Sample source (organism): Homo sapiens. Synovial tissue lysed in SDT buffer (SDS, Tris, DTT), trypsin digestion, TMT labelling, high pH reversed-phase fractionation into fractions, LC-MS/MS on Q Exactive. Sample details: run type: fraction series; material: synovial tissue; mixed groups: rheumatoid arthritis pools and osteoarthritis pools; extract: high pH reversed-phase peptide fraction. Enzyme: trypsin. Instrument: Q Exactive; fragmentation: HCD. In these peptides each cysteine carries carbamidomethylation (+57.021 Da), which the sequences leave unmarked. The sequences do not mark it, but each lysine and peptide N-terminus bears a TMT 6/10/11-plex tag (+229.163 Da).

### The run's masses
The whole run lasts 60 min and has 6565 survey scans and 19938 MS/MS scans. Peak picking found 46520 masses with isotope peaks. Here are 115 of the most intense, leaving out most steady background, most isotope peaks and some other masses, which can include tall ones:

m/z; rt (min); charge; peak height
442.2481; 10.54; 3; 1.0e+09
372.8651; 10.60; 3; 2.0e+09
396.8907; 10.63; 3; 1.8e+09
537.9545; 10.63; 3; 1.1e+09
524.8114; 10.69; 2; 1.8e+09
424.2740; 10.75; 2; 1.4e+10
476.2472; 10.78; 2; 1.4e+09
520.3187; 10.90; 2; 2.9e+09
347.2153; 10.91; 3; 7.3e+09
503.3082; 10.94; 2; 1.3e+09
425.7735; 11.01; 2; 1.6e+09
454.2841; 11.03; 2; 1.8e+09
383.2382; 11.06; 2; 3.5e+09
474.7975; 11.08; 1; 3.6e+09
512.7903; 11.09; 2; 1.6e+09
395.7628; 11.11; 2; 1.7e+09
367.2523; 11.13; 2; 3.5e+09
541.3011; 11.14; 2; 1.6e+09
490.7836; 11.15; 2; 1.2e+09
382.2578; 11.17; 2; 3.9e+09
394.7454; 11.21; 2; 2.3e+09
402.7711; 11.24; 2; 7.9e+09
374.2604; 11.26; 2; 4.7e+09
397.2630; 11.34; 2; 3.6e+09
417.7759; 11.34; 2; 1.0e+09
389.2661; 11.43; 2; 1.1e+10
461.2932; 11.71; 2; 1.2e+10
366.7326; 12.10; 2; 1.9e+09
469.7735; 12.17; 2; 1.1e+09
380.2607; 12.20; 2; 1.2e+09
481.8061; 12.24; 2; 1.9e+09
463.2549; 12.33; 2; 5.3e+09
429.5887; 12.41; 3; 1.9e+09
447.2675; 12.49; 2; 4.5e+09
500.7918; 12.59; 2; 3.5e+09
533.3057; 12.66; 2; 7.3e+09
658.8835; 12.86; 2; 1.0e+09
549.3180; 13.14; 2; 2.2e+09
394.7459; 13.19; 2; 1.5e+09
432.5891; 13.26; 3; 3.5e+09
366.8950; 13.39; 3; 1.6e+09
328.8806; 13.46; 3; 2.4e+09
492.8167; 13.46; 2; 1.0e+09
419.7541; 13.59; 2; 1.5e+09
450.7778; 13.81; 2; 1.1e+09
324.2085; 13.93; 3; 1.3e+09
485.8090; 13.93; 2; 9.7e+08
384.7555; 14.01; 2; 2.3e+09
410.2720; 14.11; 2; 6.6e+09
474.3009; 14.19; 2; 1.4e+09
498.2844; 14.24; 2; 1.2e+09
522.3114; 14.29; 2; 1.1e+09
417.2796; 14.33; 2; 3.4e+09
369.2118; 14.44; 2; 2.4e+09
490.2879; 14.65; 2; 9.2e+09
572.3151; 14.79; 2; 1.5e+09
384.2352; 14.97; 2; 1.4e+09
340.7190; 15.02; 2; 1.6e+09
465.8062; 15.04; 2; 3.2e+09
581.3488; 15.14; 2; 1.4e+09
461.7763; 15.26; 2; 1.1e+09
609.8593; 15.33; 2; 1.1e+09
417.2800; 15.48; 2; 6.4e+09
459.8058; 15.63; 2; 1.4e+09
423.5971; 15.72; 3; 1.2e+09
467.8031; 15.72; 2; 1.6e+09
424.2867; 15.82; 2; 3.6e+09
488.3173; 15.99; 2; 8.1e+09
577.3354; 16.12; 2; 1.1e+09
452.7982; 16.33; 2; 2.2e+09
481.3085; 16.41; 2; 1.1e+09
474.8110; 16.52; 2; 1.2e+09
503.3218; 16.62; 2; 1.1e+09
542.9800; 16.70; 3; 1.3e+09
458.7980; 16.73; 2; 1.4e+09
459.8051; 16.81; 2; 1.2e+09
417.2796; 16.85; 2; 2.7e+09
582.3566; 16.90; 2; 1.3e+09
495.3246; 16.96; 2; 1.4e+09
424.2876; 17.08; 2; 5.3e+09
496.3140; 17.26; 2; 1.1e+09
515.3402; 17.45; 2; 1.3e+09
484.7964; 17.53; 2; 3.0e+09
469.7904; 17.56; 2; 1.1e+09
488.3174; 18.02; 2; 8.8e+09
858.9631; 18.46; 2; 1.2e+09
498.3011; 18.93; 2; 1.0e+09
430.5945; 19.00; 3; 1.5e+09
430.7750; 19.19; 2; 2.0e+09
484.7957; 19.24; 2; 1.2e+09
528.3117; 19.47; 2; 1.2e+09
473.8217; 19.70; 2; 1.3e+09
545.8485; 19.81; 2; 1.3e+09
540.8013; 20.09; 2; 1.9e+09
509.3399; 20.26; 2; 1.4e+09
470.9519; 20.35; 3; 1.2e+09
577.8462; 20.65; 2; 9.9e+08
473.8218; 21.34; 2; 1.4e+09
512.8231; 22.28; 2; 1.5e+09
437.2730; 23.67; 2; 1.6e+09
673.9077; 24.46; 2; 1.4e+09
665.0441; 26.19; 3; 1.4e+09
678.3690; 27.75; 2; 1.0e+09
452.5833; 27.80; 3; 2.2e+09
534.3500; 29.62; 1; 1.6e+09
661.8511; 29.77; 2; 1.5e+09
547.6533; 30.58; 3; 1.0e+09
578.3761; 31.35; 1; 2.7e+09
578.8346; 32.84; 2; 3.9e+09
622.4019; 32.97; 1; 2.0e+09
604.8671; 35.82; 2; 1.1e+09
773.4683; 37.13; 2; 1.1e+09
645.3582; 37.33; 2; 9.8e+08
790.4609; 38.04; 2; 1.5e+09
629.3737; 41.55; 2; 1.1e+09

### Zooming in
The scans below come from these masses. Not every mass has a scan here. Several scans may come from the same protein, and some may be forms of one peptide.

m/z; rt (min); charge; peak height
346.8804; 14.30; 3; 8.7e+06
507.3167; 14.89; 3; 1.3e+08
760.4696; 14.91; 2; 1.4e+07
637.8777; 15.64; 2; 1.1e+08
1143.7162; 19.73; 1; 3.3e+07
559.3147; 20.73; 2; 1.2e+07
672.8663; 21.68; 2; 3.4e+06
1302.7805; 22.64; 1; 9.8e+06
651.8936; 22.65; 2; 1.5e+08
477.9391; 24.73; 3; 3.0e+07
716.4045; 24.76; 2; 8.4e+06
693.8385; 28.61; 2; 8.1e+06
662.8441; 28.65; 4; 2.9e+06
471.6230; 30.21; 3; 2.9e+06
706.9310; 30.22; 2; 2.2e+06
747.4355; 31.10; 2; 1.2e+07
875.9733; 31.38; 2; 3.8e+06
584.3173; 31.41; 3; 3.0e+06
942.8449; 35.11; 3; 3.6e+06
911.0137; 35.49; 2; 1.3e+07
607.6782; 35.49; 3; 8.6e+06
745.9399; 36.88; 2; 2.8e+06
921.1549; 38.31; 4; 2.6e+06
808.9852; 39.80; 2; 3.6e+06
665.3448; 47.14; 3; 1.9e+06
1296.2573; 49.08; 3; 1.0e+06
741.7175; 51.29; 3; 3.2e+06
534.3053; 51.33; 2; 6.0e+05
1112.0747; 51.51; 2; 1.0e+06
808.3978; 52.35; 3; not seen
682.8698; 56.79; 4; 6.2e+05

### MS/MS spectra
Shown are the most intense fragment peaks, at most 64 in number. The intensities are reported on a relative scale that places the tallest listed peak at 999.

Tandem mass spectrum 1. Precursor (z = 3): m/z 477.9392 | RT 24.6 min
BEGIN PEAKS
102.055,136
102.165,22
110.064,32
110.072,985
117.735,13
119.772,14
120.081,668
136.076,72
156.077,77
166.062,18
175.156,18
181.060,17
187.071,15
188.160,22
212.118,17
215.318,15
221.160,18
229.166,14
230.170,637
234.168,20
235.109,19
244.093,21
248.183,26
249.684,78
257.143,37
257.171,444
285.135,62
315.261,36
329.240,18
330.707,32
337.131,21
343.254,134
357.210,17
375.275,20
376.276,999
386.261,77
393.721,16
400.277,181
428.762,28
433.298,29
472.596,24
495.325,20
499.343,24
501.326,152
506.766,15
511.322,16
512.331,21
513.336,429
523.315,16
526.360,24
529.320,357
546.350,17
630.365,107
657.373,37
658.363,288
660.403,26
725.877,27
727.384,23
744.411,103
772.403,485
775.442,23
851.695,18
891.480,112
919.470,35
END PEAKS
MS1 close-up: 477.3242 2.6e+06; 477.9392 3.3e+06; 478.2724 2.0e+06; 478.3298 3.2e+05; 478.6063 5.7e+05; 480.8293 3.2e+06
Rank 1: LGEQN[+0.9840]FHK
Confidence in the match: 85%
Could also be: LGEQ[+0.9840]NFHK (confidence 10%)
Localization is not certain.
From: Collagen alpha-2(VI) chain (COL6A2, P12110)
Explained peaks (best match): 102.055 imm E, 110.072 imm H, 120.081 imm F, 187.071 internal GE, 230.170 intact tag, 244.093 internal QN[+0.9840], 257.171 y2++, 285.135 internal FH, 315.261 a1, 330.707 y3++, 343.254 b1, 376.276 y1, 400.277 b2, 495.325 y2-H2O, 501.326 a3, 513.336 y2, 529.320 b3, 657.373 b4, 660.403 y3, 744.411 a5, 772.403 b5, 775.442 y4, 891.480 a6, 919.470 b6

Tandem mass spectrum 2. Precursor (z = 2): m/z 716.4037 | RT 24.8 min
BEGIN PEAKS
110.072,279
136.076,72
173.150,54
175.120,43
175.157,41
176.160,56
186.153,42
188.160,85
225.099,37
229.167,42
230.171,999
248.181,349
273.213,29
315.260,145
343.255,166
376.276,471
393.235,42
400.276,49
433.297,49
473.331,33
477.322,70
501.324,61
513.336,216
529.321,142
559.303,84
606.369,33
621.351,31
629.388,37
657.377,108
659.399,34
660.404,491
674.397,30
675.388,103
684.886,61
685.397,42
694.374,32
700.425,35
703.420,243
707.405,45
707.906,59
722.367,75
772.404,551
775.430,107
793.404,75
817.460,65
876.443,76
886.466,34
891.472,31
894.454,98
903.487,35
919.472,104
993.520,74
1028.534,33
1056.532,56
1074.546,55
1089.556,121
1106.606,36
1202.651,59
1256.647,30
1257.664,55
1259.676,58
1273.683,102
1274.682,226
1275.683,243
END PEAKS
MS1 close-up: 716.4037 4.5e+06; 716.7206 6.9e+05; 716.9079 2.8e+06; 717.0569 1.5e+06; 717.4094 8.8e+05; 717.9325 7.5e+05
Same neutral mass as scan 1, in a different charge state and at about the same time. Recurring here: that scan's b3, b4, b5, b6, y1, y2, y3 and y4.
Rank 1: LGEQN[+0.9840]FHK
Confidence in the match: 99%
From: Collagen alpha-2(VI) chain (COL6A2, P12110)
Explained peaks: 110.072 imm H, 230.171 intact tag, 315.260 a1, 343.255 b1, 376.276 y1, 400.276 b2, 501.324 a3, 513.336 y2, 529.321 b3, 657.377 b4, 660.404 y3, 707.405 p-H2O++, 707.906 p-H2O++ 13C, 772.404 b5, 775.430 y4, 886.466 y5-NH3, 891.472 a6, 903.487 y5, 919.472 b6, 1028.534 a7, 1056.532 b7, 1089.556 y7

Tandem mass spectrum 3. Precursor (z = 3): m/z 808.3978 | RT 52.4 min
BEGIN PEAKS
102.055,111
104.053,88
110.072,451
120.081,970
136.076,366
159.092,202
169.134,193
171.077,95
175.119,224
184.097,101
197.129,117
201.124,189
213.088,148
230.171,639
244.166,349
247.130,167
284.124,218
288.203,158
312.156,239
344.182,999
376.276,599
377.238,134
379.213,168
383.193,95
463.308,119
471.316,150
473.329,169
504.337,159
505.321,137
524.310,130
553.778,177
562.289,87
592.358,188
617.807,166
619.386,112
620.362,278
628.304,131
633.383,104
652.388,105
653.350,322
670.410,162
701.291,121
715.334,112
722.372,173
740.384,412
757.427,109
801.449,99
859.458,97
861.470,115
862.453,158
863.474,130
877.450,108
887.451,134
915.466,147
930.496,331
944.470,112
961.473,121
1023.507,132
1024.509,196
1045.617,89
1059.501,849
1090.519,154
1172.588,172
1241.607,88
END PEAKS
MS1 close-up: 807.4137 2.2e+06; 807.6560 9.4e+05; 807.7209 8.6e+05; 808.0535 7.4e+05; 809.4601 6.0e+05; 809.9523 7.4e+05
Rank 1: YGGLHFSDQVEVFSPPGSDR
Confidence in the match: 90%
From: Collagen alpha-2(VI) chain (COL6A2, P12110)
Explained peaks: 102.055 imm E, 110.072 imm H, 120.081 imm F, 136.076 imm Y, 175.119 y1, 230.171 intact tag, 379.213 b5++, 553.778 b8++, 617.807 b9++, 620.362 b4, 628.304 y6, 715.334 y7, 757.427 b5, 961.473 y9, 1090.519 y10

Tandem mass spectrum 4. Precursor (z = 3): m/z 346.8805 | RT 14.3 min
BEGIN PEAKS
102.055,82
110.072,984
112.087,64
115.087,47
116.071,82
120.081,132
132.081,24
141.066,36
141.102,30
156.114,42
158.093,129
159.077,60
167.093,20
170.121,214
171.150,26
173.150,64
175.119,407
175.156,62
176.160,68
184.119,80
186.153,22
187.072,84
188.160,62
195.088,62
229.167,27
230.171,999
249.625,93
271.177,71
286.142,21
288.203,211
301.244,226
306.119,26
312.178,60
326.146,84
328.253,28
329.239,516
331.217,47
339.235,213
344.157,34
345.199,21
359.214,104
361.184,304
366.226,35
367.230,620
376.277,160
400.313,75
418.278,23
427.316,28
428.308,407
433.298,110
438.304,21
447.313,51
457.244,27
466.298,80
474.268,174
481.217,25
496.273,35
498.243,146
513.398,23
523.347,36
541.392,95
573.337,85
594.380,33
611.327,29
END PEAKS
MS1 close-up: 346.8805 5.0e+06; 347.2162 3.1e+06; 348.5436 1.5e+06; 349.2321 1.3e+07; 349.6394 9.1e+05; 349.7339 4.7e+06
Rank 1: VVLHGER
Confidence in the match: 99%
From: Deoxyribonuclease-1-like 1 (DNASE1L1, P49184)
Explained peaks: 102.055 imm E, 110.072 imm H, 112.087 imm R-NH3, 158.093 y1-NH3, 159.077 internal GE-CO, 167.093 internal HG-CO, 175.119 y1, 187.072 internal GE, 195.088 internal HG, 230.171 intact tag, 249.625 y4++, 301.244 a1, 329.239 b1, 344.157 y3-NH3, 361.184 y3, 400.313 a2, 428.308 b2, 481.217 y4-NH3, 498.243 y4, 513.398 a3, 541.392 b3, 611.327 y5

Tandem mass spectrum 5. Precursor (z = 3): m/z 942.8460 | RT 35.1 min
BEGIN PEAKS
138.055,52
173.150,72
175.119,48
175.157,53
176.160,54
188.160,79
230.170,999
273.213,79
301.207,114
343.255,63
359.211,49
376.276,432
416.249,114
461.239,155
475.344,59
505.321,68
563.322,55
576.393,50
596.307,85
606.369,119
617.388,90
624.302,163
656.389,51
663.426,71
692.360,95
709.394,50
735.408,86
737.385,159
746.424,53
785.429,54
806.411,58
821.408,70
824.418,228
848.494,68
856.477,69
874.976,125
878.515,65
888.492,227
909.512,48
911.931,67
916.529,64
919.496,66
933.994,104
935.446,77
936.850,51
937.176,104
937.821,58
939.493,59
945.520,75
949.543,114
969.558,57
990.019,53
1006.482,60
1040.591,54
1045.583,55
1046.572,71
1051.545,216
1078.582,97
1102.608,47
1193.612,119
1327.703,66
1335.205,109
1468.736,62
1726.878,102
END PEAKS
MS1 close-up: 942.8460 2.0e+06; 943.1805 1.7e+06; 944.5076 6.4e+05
Rank 1: ACYLSINPQKDETLETEK
Confidence in the match: 99%
From: Alpha-centractin (ACTR1A, P61163)
Explained peaks: 230.170 intact tag, 273.213 a1, 301.207 b1, 376.276 y1, 461.239 b2, 505.321 y2, 596.307 a3, 606.369 y3, 624.302 b3, 709.394 a4, 735.408 y4, 737.385 b4, 806.411 b5-H2O, 824.418 b5, 848.494 y5, 874.976 b11++, 888.492 y11++, 919.496 b6-H2O, 936.850 p-H2O+++, 937.176 p-NH3+++, 939.493 b12++, 945.520 y12++, 949.543 y6, 990.019 b13++, 1045.583 y14++, 1046.572 b14++, 1051.545 b7, 1078.582 y7, 1193.612 y8
Further peaks fit a co-eluting peptide: WFEENASQSTVK, 2+, precursor 942.50. Ions: 475.344 y2, 563.322 b2, 576.393 y3, 663.426 y4, 692.360 b3, 821.408 b4, 878.515 y6, 935.446 b5, 1006.482 b6

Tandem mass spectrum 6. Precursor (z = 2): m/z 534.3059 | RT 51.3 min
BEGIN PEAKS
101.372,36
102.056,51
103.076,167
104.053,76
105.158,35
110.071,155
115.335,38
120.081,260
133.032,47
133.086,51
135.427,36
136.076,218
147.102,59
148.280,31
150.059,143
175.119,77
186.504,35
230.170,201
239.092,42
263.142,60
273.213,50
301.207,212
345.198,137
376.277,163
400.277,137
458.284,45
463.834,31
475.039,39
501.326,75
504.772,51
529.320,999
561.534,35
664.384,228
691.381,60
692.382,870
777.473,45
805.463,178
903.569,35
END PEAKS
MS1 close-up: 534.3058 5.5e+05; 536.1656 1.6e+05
Rank 1: AVEYLLM
Confidence in the match: 99%
From: UV excision repair protein RAD23 homolog B (RAD23B, P54727)
Explained peaks: 102.056 imm E, 104.053 imm M, 136.076 imm Y, 150.059 y1, 230.170 intact tag, 263.142 y2, 273.213 a1, 301.207 b1, 400.277 b2, 501.326 a3, 529.320 b3, 664.384 a4, 692.382 b4, 777.473 a5, 805.463 b5

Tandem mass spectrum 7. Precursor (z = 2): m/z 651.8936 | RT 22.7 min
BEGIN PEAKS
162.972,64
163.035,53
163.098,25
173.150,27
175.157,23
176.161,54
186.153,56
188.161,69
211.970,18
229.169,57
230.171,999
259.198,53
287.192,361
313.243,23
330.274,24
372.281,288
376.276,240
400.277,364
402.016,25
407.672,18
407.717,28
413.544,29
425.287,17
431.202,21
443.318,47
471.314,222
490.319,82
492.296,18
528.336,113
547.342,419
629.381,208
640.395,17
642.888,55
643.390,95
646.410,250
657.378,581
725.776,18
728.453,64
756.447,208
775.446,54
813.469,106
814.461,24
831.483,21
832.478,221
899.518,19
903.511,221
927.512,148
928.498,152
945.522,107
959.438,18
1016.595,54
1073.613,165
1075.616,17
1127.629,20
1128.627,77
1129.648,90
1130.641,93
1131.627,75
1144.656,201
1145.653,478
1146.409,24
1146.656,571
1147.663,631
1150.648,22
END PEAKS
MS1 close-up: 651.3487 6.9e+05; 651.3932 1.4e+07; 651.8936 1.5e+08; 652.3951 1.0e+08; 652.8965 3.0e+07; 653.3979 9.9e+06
Rank 1: GLAGEVGNK
Confidence in the match: 99%
From: Collagen alpha-2(VI) chain (COL6A2, P12110)
Explained peaks: 230.171 intact tag, 259.198 a1, 287.192 b1, 372.281 a2, 376.276 y1, 400.277 b2, 443.318 a3, 471.314 b3, 490.319 y2, 528.336 b4, 547.342 y3, 629.381 y4-NH3, 642.888 p-H2O++, 646.410 y4, 657.378 b5, 728.453 a6, 756.447 b6, 775.446 y5, 813.469 b7, 814.461 y6-H2O, 832.478 y6, 899.518 a8, 903.511 y7, 927.512 b8, 1016.595 y8

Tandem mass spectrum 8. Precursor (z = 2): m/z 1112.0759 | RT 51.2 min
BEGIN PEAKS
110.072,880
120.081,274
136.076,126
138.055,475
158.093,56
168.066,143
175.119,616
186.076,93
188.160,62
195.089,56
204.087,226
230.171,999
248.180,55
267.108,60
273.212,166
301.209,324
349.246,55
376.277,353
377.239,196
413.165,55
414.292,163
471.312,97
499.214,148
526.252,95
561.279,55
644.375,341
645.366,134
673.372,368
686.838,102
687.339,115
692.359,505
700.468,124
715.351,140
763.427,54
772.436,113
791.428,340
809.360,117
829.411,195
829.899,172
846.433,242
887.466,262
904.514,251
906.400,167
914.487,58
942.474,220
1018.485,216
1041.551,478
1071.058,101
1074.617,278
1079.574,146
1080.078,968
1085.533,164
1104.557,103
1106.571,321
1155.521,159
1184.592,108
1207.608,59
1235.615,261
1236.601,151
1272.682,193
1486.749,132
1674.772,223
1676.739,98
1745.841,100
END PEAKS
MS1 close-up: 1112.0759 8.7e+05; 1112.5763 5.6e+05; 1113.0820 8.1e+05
Rank 1: ALGSDVDM[+15.9949]DVLTTLSLGDR
Confidence in the match: 90%
From: Collagen alpha-2(VI) chain (COL6A2, P12110)
Explained peaks: 158.093 y1-NH3, 175.119 y1, 230.171 intact tag, 273.212 a1, 301.209 b1, 414.292 b2, 471.312 b3, 673.372 b5, 772.436 b6, 887.466 b7, 1074.617 y10, 1080.078 p-CH4SO++, 1085.533 b9-CH4SO, 1272.682 y12-CH4SO

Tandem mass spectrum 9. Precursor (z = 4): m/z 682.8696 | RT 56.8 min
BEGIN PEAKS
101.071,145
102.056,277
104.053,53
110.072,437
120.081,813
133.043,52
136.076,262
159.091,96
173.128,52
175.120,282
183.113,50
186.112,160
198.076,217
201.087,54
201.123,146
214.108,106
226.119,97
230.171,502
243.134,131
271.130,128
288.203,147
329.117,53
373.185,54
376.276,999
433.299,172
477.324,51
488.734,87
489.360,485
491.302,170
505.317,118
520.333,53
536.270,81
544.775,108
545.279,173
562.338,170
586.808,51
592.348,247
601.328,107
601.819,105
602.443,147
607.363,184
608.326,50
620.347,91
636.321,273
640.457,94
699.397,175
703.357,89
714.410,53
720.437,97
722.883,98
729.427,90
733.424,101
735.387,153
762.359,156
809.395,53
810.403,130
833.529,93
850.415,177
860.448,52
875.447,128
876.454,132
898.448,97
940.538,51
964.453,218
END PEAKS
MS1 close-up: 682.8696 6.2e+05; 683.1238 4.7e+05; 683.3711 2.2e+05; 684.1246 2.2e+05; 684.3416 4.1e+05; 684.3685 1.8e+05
Rank 1: ADGYVDNLAEAVDLLLQHADK
Confidence in the match: 90%
From: Phospholysine phosphohistidine inorganic pyrophosphate phosphatase (LHPP, Q9H008)
Explained peaks: 101.071 imm Q, 102.056 imm E, 110.072 imm H, 136.076 imm Y, 230.171 intact tag, 376.276 y1, 491.302 y2, 562.338 y3, 608.326 a4, 636.321 b4, 699.397 y4, 735.387 b5, 850.415 b6, 940.538 y6, 964.453 b7

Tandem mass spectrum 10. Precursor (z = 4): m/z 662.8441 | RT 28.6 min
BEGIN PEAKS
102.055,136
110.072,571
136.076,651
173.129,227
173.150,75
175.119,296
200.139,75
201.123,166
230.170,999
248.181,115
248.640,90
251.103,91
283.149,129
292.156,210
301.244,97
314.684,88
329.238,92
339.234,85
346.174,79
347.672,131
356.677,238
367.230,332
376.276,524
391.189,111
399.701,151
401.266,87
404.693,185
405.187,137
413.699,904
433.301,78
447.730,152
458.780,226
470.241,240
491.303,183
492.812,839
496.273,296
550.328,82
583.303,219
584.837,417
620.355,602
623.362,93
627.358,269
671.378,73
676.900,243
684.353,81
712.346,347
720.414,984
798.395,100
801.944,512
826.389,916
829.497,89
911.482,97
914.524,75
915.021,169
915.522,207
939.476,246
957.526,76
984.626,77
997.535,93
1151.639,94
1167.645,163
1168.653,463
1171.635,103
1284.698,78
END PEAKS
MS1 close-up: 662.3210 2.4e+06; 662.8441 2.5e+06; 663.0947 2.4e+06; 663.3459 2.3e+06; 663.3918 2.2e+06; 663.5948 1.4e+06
Rank 1: unknown

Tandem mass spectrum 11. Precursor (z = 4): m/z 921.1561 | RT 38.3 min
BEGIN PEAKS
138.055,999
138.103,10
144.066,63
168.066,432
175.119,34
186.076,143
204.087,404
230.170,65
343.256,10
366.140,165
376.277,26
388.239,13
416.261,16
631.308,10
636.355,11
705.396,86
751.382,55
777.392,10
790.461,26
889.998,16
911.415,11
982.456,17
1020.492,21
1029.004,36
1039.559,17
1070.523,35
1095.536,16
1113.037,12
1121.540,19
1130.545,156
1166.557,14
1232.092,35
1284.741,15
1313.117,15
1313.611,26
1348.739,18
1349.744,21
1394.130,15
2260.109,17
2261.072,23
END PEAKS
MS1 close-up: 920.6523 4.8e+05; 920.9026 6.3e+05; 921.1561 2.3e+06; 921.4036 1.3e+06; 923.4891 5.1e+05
Rank 1: GTFTDCALAN[+1622.5816]MTEQIR picked at isotope +2
Confidence in the match: 90%
From: Collagen alpha-2(VI) chain (COL6A2, P12110)
Explained peaks: 138.055 oxonium HexNAc fragment, 144.066 oxonium HexNAc fragment, 168.066 oxonium HexNAc-2H2O, 175.119 y1, 186.076 oxonium HexNAc-H2O, 204.087 oxonium HexNAc, 230.170 intact tag, 366.140 oxonium HexHexNAc, 388.239 b2, 416.261 y3, 636.355 b4, 751.382 b5, 777.392 y6, 911.415 b6, 982.456 b7, 1029.004 Y0++, 1095.536 b8, 1130.545 Y1++, 1232.092 Y2++, 1313.117 Y3++, 1313.611 Y3++ 13C, 1394.130 Y4++

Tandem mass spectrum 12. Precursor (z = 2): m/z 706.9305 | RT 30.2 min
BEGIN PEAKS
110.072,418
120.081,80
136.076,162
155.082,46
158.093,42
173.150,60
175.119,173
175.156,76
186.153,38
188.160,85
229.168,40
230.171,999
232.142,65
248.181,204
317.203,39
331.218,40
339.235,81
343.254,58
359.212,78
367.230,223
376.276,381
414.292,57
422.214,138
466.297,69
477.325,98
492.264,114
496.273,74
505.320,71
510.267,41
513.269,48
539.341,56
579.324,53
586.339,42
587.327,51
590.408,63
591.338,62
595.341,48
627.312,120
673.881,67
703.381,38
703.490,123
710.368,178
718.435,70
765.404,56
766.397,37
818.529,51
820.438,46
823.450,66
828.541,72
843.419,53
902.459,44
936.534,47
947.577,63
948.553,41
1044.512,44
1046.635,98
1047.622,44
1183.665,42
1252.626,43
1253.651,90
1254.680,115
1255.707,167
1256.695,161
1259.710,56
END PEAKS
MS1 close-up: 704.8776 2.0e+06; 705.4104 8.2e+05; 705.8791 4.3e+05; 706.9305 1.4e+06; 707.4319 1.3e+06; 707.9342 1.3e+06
Rank 1: HVEDLLTK
Confidence in the match: 99%
From: Nucleoprotein TPR (TPR, P12270)
Explained peaks: 110.072 imm H, 230.171 intact tag, 339.235 a1, 367.230 b1, 376.276 y1, 466.297 b2, 477.325 y2, 590.408 y3, 595.341 b3, 703.490 y4, 710.368 b4, 818.529 y5, 823.450 b5, 936.534 b6, 1046.635 y7

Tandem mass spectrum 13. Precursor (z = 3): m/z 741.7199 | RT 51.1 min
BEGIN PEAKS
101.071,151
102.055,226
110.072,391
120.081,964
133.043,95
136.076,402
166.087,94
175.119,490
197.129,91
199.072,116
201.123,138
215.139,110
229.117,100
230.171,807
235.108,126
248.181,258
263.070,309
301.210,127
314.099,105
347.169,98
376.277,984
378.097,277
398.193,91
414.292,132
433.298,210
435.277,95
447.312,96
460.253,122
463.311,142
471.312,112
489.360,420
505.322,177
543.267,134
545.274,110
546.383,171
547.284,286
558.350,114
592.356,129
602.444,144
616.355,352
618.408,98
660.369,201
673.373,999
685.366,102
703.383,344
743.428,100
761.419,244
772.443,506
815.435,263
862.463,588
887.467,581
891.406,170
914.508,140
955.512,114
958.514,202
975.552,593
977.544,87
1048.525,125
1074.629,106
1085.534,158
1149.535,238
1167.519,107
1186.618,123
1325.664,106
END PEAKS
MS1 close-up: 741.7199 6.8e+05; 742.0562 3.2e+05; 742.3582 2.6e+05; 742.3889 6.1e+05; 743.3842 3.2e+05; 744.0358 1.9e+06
The same neutral mass as scan 8, in a different charge state and at about the same time. The peaks in common include that scan's b1, b2, b3, b5, b6, b7, y1 and y10.
Rank 1: ALGSDVDM[+15.9949]DVLTTLSLGDR
Confidence in the match: 99%
From: Collagen alpha-2(VI) chain (COL6A2, P12110)
Explained peaks: 175.119 y1, 230.171 intact tag, 301.210 b1, 347.169 y3, 378.097 internal DM[+15.9949]D, 414.292 b2, 460.253 y4, 471.312 b3, 547.284 y5, 558.350 b4, 660.369 y6, 673.373 b5, 761.419 y7, 772.443 b6, 862.463 y8, 887.467 b7, 958.514 y9-NH3, 975.552 y9, 1074.629 y10, 1085.534 b9-CH4SO, 1149.535 b9

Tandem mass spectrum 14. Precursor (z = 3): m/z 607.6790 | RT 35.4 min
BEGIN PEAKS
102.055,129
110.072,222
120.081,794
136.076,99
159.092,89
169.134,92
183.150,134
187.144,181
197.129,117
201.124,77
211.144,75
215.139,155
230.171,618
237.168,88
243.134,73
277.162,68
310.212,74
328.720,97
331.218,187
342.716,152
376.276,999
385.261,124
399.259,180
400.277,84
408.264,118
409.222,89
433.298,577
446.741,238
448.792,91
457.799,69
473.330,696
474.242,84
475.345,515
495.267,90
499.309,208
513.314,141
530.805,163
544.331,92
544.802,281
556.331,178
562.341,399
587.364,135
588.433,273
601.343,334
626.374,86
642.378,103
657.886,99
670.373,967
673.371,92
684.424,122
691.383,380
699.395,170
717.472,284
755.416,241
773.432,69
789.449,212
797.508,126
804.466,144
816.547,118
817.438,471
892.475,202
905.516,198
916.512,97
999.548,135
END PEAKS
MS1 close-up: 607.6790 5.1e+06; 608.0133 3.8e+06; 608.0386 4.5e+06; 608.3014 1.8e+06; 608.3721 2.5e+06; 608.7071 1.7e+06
Rank 1: TPAGNFVTLEEGK
Confidence in the match: 99%
From: Nicotinamide phosphoribosyltransferase (NAMPT, P43490)
Explained peaks: 102.055 imm E, 120.081 imm F, 187.144 internal TL-CO, 197.129 internal TL-H2O, 201.124 internal VT, 215.139 internal TL, 230.171 intact tag, 243.134 internal LE, 331.218 b1, 376.276 y1, 400.277 a2, 433.298 y2, 499.309 b3, 544.331 y3-H2O, 556.331 b4, 562.341 y3, 642.378 a5, 670.373 b5, 673.371 y4-H2O, 691.383 y4, 789.449 a6, 804.466 y5, 817.438 b6, 905.516 y6, 916.512 b7, 999.548 b8-H2O

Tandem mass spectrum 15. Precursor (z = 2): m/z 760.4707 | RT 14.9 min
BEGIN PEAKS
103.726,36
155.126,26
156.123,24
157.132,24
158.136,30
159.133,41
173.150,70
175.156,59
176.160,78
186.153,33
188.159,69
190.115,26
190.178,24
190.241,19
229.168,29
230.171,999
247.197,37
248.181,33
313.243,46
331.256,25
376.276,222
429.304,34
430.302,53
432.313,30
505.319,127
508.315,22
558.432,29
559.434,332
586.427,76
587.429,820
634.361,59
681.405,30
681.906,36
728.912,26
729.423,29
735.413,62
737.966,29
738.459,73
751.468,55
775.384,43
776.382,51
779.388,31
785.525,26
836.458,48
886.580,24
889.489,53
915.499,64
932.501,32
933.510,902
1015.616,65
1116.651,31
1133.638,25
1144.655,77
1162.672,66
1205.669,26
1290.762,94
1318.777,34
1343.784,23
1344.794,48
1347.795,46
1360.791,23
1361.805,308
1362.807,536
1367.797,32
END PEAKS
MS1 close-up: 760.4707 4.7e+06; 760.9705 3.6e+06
Rank 1: KPTTEEK
Confidence in the match: 99%
From: Large ribosomal subunit protein uL4 (RPL4, P36578)
Explained peaks: 230.171 intact tag, 376.276 y1, 505.319 y2, 508.315 b5++, 559.434 a1, 587.429 b1, 634.361 y3, 735.413 y4, 751.468 p-H2O++, 785.525 b3, 836.458 y5, 886.580 b4, 915.499 y6-H2O, 933.510 y6, 1015.616 b5, 1144.655 b6

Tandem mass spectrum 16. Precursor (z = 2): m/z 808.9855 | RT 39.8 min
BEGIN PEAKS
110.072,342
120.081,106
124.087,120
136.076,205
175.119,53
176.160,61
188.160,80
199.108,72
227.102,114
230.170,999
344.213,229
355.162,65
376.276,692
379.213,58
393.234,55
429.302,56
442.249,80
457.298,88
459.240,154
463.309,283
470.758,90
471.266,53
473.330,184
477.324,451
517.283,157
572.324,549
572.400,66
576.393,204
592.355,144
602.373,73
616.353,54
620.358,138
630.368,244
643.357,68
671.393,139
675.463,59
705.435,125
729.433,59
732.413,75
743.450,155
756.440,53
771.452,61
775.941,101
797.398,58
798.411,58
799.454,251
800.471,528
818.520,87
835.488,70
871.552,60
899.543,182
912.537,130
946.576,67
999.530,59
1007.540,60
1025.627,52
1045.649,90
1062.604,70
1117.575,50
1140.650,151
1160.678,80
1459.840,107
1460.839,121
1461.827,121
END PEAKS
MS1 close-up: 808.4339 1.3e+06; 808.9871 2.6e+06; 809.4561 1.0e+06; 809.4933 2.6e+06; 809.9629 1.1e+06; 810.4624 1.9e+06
Rank 1: NLDVQLLDTK
Confidence in the match: 99%
From: Nucleoprotein TPR (TPR, P12270)
Explained peaks: 230.170 intact tag, 344.213 b1, 376.276 y1, 429.302 a2, 457.298 b2, 477.324 y2, 572.324 b3, 592.355 y3, 671.393 b4, 705.435 y4, 799.454 b5, 800.471 p-NH3++, 818.520 y5, 912.537 b6, 946.576 y6, 1025.627 b7, 1045.649 y7, 1140.650 b8, 1160.678 y8

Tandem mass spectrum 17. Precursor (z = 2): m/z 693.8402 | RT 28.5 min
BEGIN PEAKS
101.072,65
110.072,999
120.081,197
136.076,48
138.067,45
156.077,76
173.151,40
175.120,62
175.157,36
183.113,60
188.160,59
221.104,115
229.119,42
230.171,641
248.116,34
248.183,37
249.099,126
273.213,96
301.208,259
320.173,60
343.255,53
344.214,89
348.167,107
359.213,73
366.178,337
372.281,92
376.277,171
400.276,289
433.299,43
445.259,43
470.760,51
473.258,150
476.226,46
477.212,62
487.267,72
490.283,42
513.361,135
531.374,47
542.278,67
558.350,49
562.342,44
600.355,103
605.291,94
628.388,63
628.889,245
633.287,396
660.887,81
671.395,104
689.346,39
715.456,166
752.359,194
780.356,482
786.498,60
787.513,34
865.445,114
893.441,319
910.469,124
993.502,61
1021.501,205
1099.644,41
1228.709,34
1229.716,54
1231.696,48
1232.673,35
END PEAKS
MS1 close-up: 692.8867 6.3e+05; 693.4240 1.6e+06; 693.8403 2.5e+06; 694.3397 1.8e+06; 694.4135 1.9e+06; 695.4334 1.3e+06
Rank 1: no confident match

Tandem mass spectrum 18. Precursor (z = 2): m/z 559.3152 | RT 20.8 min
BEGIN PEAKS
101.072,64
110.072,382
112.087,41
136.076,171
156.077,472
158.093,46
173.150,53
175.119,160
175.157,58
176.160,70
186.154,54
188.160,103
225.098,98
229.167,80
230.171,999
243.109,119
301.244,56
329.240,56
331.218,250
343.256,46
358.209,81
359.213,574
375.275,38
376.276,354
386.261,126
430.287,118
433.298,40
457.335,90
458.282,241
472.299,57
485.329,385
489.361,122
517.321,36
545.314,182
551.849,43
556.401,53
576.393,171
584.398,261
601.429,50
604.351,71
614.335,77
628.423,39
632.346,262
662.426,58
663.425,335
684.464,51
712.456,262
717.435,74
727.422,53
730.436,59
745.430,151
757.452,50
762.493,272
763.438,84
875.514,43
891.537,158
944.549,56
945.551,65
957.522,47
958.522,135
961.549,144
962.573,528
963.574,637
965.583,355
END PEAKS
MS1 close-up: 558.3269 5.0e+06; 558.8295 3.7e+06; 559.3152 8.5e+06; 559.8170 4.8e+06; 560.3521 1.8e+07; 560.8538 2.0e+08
Rank 1: VGVVQYSH
Confidence in the match: 99%
From: Collagen alpha-2(VI) chain (COL6A2, P12110)
Explained peaks: 101.072 imm Q, 110.072 imm H, 136.076 imm Y, 156.077 y1, 225.098 y2-H2O, 230.171 intact tag, 243.109 y2, 301.244 a1, 329.240 b1, 386.261 b2, 457.335 a3, 485.329 b3, 556.401 a4, 584.398 b4, 684.464 a5, 712.456 b5, 875.514 b6, 944.549 b7-H2O, 945.551 b7-H2O 13C

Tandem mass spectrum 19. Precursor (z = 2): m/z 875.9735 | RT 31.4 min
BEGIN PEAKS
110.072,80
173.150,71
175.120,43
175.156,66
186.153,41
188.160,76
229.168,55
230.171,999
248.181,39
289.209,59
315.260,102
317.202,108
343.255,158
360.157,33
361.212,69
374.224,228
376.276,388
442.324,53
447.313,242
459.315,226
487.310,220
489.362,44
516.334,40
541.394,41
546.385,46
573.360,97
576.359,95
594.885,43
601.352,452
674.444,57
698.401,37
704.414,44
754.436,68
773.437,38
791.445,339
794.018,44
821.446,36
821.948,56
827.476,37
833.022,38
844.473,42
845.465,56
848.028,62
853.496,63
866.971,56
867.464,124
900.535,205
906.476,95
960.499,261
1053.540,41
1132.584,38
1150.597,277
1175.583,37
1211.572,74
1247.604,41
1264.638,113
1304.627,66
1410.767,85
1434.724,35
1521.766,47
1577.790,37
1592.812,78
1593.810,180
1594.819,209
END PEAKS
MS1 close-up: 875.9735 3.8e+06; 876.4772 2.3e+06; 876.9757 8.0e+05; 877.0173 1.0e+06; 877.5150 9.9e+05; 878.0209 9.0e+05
Rank 1: SGINPFDSQEAK
Confidence in the match: 99%
From: COP9 signalosome complex subunit 2 (COPS2, P61201)
Explained peaks: 230.171 intact tag, 289.209 a1, 317.202 b1, 360.157 internal PFD, 374.224 b2, 376.276 y1, 447.313 y2, 459.315 a3, 487.310 b3, 573.360 a4, 576.359 y3, 601.352 b4, 698.401 b5, 704.414 y4, 773.437 y5-H2O, 791.445 y5, 845.465 b6, 866.971 p-H2O++, 867.464 p-NH3++, 906.476 y6, 960.499 b7, 1053.540 y7, 1132.584 y8-H2O, 1150.597 y8, 1175.583 b9, 1247.604 y9-NH3, 1264.638 y9, 1304.627 b10

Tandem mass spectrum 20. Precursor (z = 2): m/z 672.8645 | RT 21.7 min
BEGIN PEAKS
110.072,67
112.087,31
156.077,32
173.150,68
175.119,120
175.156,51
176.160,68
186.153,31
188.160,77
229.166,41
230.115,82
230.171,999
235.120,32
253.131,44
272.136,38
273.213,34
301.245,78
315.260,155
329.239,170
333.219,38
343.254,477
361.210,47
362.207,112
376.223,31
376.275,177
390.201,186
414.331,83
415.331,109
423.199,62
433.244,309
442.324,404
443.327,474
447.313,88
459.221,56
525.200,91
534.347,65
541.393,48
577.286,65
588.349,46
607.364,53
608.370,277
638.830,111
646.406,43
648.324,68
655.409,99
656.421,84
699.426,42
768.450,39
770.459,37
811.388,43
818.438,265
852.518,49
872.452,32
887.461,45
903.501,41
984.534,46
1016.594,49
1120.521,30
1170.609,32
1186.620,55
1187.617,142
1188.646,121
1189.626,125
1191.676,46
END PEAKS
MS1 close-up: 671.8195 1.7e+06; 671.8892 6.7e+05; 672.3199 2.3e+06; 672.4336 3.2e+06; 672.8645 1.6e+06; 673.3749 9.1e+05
Rank 1: MSEAYSAK
Confidence in the match: 90%
From: Dihydropyrimidine dehydrogenase [NADP(+)] (DPYD, Q12882)
Explained peaks: 230.171 intact tag, 333.219 a1, 361.210 b1, 376.275 y1, 447.313 y2, 534.347 y3, 577.286 b3, 648.324 b4, 768.450 y5, 811.388 b5, 984.534 y7

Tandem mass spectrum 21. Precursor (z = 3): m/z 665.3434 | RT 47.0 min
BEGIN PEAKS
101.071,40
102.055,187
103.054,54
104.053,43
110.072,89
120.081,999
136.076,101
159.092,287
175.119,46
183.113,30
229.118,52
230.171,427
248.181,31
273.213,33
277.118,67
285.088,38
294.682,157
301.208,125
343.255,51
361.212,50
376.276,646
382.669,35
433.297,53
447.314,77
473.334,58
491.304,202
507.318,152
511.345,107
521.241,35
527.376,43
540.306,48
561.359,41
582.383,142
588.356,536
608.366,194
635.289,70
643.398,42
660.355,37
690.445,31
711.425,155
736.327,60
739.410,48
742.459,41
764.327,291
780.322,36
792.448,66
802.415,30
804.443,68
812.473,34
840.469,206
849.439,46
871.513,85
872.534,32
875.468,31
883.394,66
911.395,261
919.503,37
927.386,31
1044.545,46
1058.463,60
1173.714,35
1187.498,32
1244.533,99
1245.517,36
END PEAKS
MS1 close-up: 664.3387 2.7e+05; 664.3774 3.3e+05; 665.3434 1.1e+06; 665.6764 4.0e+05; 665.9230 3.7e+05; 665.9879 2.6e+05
Rank 1: APLAEEWDNMTMK
Confidence in the match: 99%
From: Amine oxidase [flavin-containing] B (MAOB, P27338)
Explained peaks: 102.055 imm E, 104.053 imm M, 159.092 imm W, 230.171 intact tag, 273.213 a1, 301.208 b1, 376.276 y1, 507.318 y2, 511.345 b3, 582.383 b4, 608.366 y3, 711.425 b5, 739.410 y4, 812.473 a6, 840.469 b6

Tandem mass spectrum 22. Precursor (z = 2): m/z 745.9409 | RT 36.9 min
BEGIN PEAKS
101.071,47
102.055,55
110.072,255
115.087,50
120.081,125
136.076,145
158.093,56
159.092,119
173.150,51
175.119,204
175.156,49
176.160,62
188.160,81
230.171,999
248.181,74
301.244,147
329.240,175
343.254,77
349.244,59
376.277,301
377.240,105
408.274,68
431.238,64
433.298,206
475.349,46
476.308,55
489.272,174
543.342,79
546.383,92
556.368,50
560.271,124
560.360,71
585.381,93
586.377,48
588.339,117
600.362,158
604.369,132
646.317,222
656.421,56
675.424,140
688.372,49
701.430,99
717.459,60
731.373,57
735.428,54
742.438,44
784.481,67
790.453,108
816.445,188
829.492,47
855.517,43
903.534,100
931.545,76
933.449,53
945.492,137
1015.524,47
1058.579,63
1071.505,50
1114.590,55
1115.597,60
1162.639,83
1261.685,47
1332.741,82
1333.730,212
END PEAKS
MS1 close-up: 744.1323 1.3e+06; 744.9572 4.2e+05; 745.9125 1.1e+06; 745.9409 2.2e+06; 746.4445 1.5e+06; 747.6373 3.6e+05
Rank 1: VCVIDEIGK
Confidence in the match: 99%
From: Cancer-related nucleoside-triphosphatase (NTPCR, Q9BSD7)
Explained peaks: 102.055 imm E, 230.171 intact tag, 301.244 a1, 329.240 b1, 376.277 y1, 433.298 y2, 489.272 b2, 546.383 y3, 588.339 b3, 675.424 y4, 701.430 b4, 790.453 y5, 816.445 b5, 903.534 y6, 945.492 b6, 1058.579 b7, 1115.597 b8, 1162.639 y8

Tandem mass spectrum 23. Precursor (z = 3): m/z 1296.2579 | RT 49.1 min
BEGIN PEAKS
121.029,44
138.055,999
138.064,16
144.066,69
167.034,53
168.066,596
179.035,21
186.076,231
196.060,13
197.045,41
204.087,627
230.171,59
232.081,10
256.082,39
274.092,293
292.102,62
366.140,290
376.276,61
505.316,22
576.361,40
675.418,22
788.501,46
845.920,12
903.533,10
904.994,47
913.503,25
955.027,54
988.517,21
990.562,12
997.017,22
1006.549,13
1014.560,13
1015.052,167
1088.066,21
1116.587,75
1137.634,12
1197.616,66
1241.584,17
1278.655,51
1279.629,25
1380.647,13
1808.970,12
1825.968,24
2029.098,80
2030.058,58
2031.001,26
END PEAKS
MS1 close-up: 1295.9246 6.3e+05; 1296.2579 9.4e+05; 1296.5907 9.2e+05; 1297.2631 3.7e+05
Rank 1: N[+2059.7349]MTLFSDLVAEK picked at isotope +1
Confidence in the match: 90%
From: Collagen alpha-2(VI) chain (COL6A2, P12110)
Explained peaks: 138.055 oxonium HexNAc fragment, 144.066 oxonium HexNAc fragment, 168.066 oxonium HexNAc-2H2O, 186.076 oxonium HexNAc-H2O, 204.087 oxonium HexNAc, 230.171 intact tag, 274.092 oxonium NeuAc-H2O, 292.102 oxonium NeuAc, 366.140 oxonium HexHexNAc, 376.276 y1, 505.316 y2, 576.361 y3, 675.418 y4, 788.501 y5, 903.533 y6, 913.503 Y0++, 990.562 y7, 1015.052 Y1++, 1088.066 Y1+Fuc++, 1116.587 Y2++, 1137.634 y8, 1197.616 Y3++, 1278.655 Y4++, 2029.098 Y1

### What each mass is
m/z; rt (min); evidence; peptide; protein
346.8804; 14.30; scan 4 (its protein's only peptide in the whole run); VVLHGER; DNASE1L1 (rests on one peptide)
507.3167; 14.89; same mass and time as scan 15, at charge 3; KPTTEEK; RPL4
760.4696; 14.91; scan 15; KPTTEEK; RPL4
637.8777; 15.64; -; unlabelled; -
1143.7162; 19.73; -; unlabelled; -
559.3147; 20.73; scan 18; VGVVQYSH; COL6A2
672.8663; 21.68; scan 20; MSEAYSAK; DPYD
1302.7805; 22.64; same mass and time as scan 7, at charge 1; GLAGEVGNK; COL6A2
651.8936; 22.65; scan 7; GLAGEVGNK; COL6A2
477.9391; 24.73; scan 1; LGEQN[+0.9840]FHK (site uncertain); COL6A2
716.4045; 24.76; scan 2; LGEQN[+0.9840]FHK; COL6A2
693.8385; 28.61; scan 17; unlabelled; -
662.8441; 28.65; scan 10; unlabelled; -
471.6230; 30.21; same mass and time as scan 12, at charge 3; HVEDLLTK; TPR
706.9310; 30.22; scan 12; HVEDLLTK; TPR
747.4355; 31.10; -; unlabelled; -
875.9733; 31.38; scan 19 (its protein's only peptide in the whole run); SGINPFDSQEAK; COPS2 (rests on one peptide)
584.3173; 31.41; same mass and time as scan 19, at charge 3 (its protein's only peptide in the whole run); SGINPFDSQEAK; COPS2 (rests on one peptide)
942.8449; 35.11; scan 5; ACYLSINPQKDETLETEK; ACTR1A
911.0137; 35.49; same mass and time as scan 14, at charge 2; TPAGNFVTLEEGK; NAMPT
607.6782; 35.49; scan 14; TPAGNFVTLEEGK; NAMPT
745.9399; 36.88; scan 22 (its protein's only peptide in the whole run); VCVIDEIGK; NTPCR (rests on one peptide)
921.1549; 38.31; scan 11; GTFTDCALAN[+1622.5816]MTEQIR picked at isotope +2; COL6A2
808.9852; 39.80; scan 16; NLDVQLLDTK; TPR
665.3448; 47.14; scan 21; APLAEEWDNMTMK; MAOB
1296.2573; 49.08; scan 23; N[+2059.7349]MTLFSDLVAEK picked at isotope +1; COL6A2
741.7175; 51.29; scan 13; ALGSDVDM[+15.9949]DVLTTLSLGDR; COL6A2
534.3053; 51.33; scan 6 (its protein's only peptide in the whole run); AVEYLLM; RAD23B (rests on one peptide)
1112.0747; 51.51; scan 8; ALGSDVDM[+15.9949]DVLTTLSLGDR; COL6A2
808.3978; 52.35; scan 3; YGGLHFSDQVEVFSPPGSDR; COL6A2
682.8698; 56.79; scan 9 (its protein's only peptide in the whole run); ADGYVDNLAEAVDLLLQHADK; LHPP (rests on one peptide)

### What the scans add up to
- Scans 1, 2, 3, 7, 8, 11, 13, 18 and 23: 7 peptides of Collagen alpha-2(VI) chain (COL6A2, P12110). These scans cover residues 96-115, 131-146, 454-462, 660-667, 785-796, 844-851 and 975-993 of its 1019 residues.
- Scans 12 and 16: 2 peptides of Nucleoprotein TPR (TPR, P12270). These scans cover residues 253-260 and 868-877 of its 2363 residues.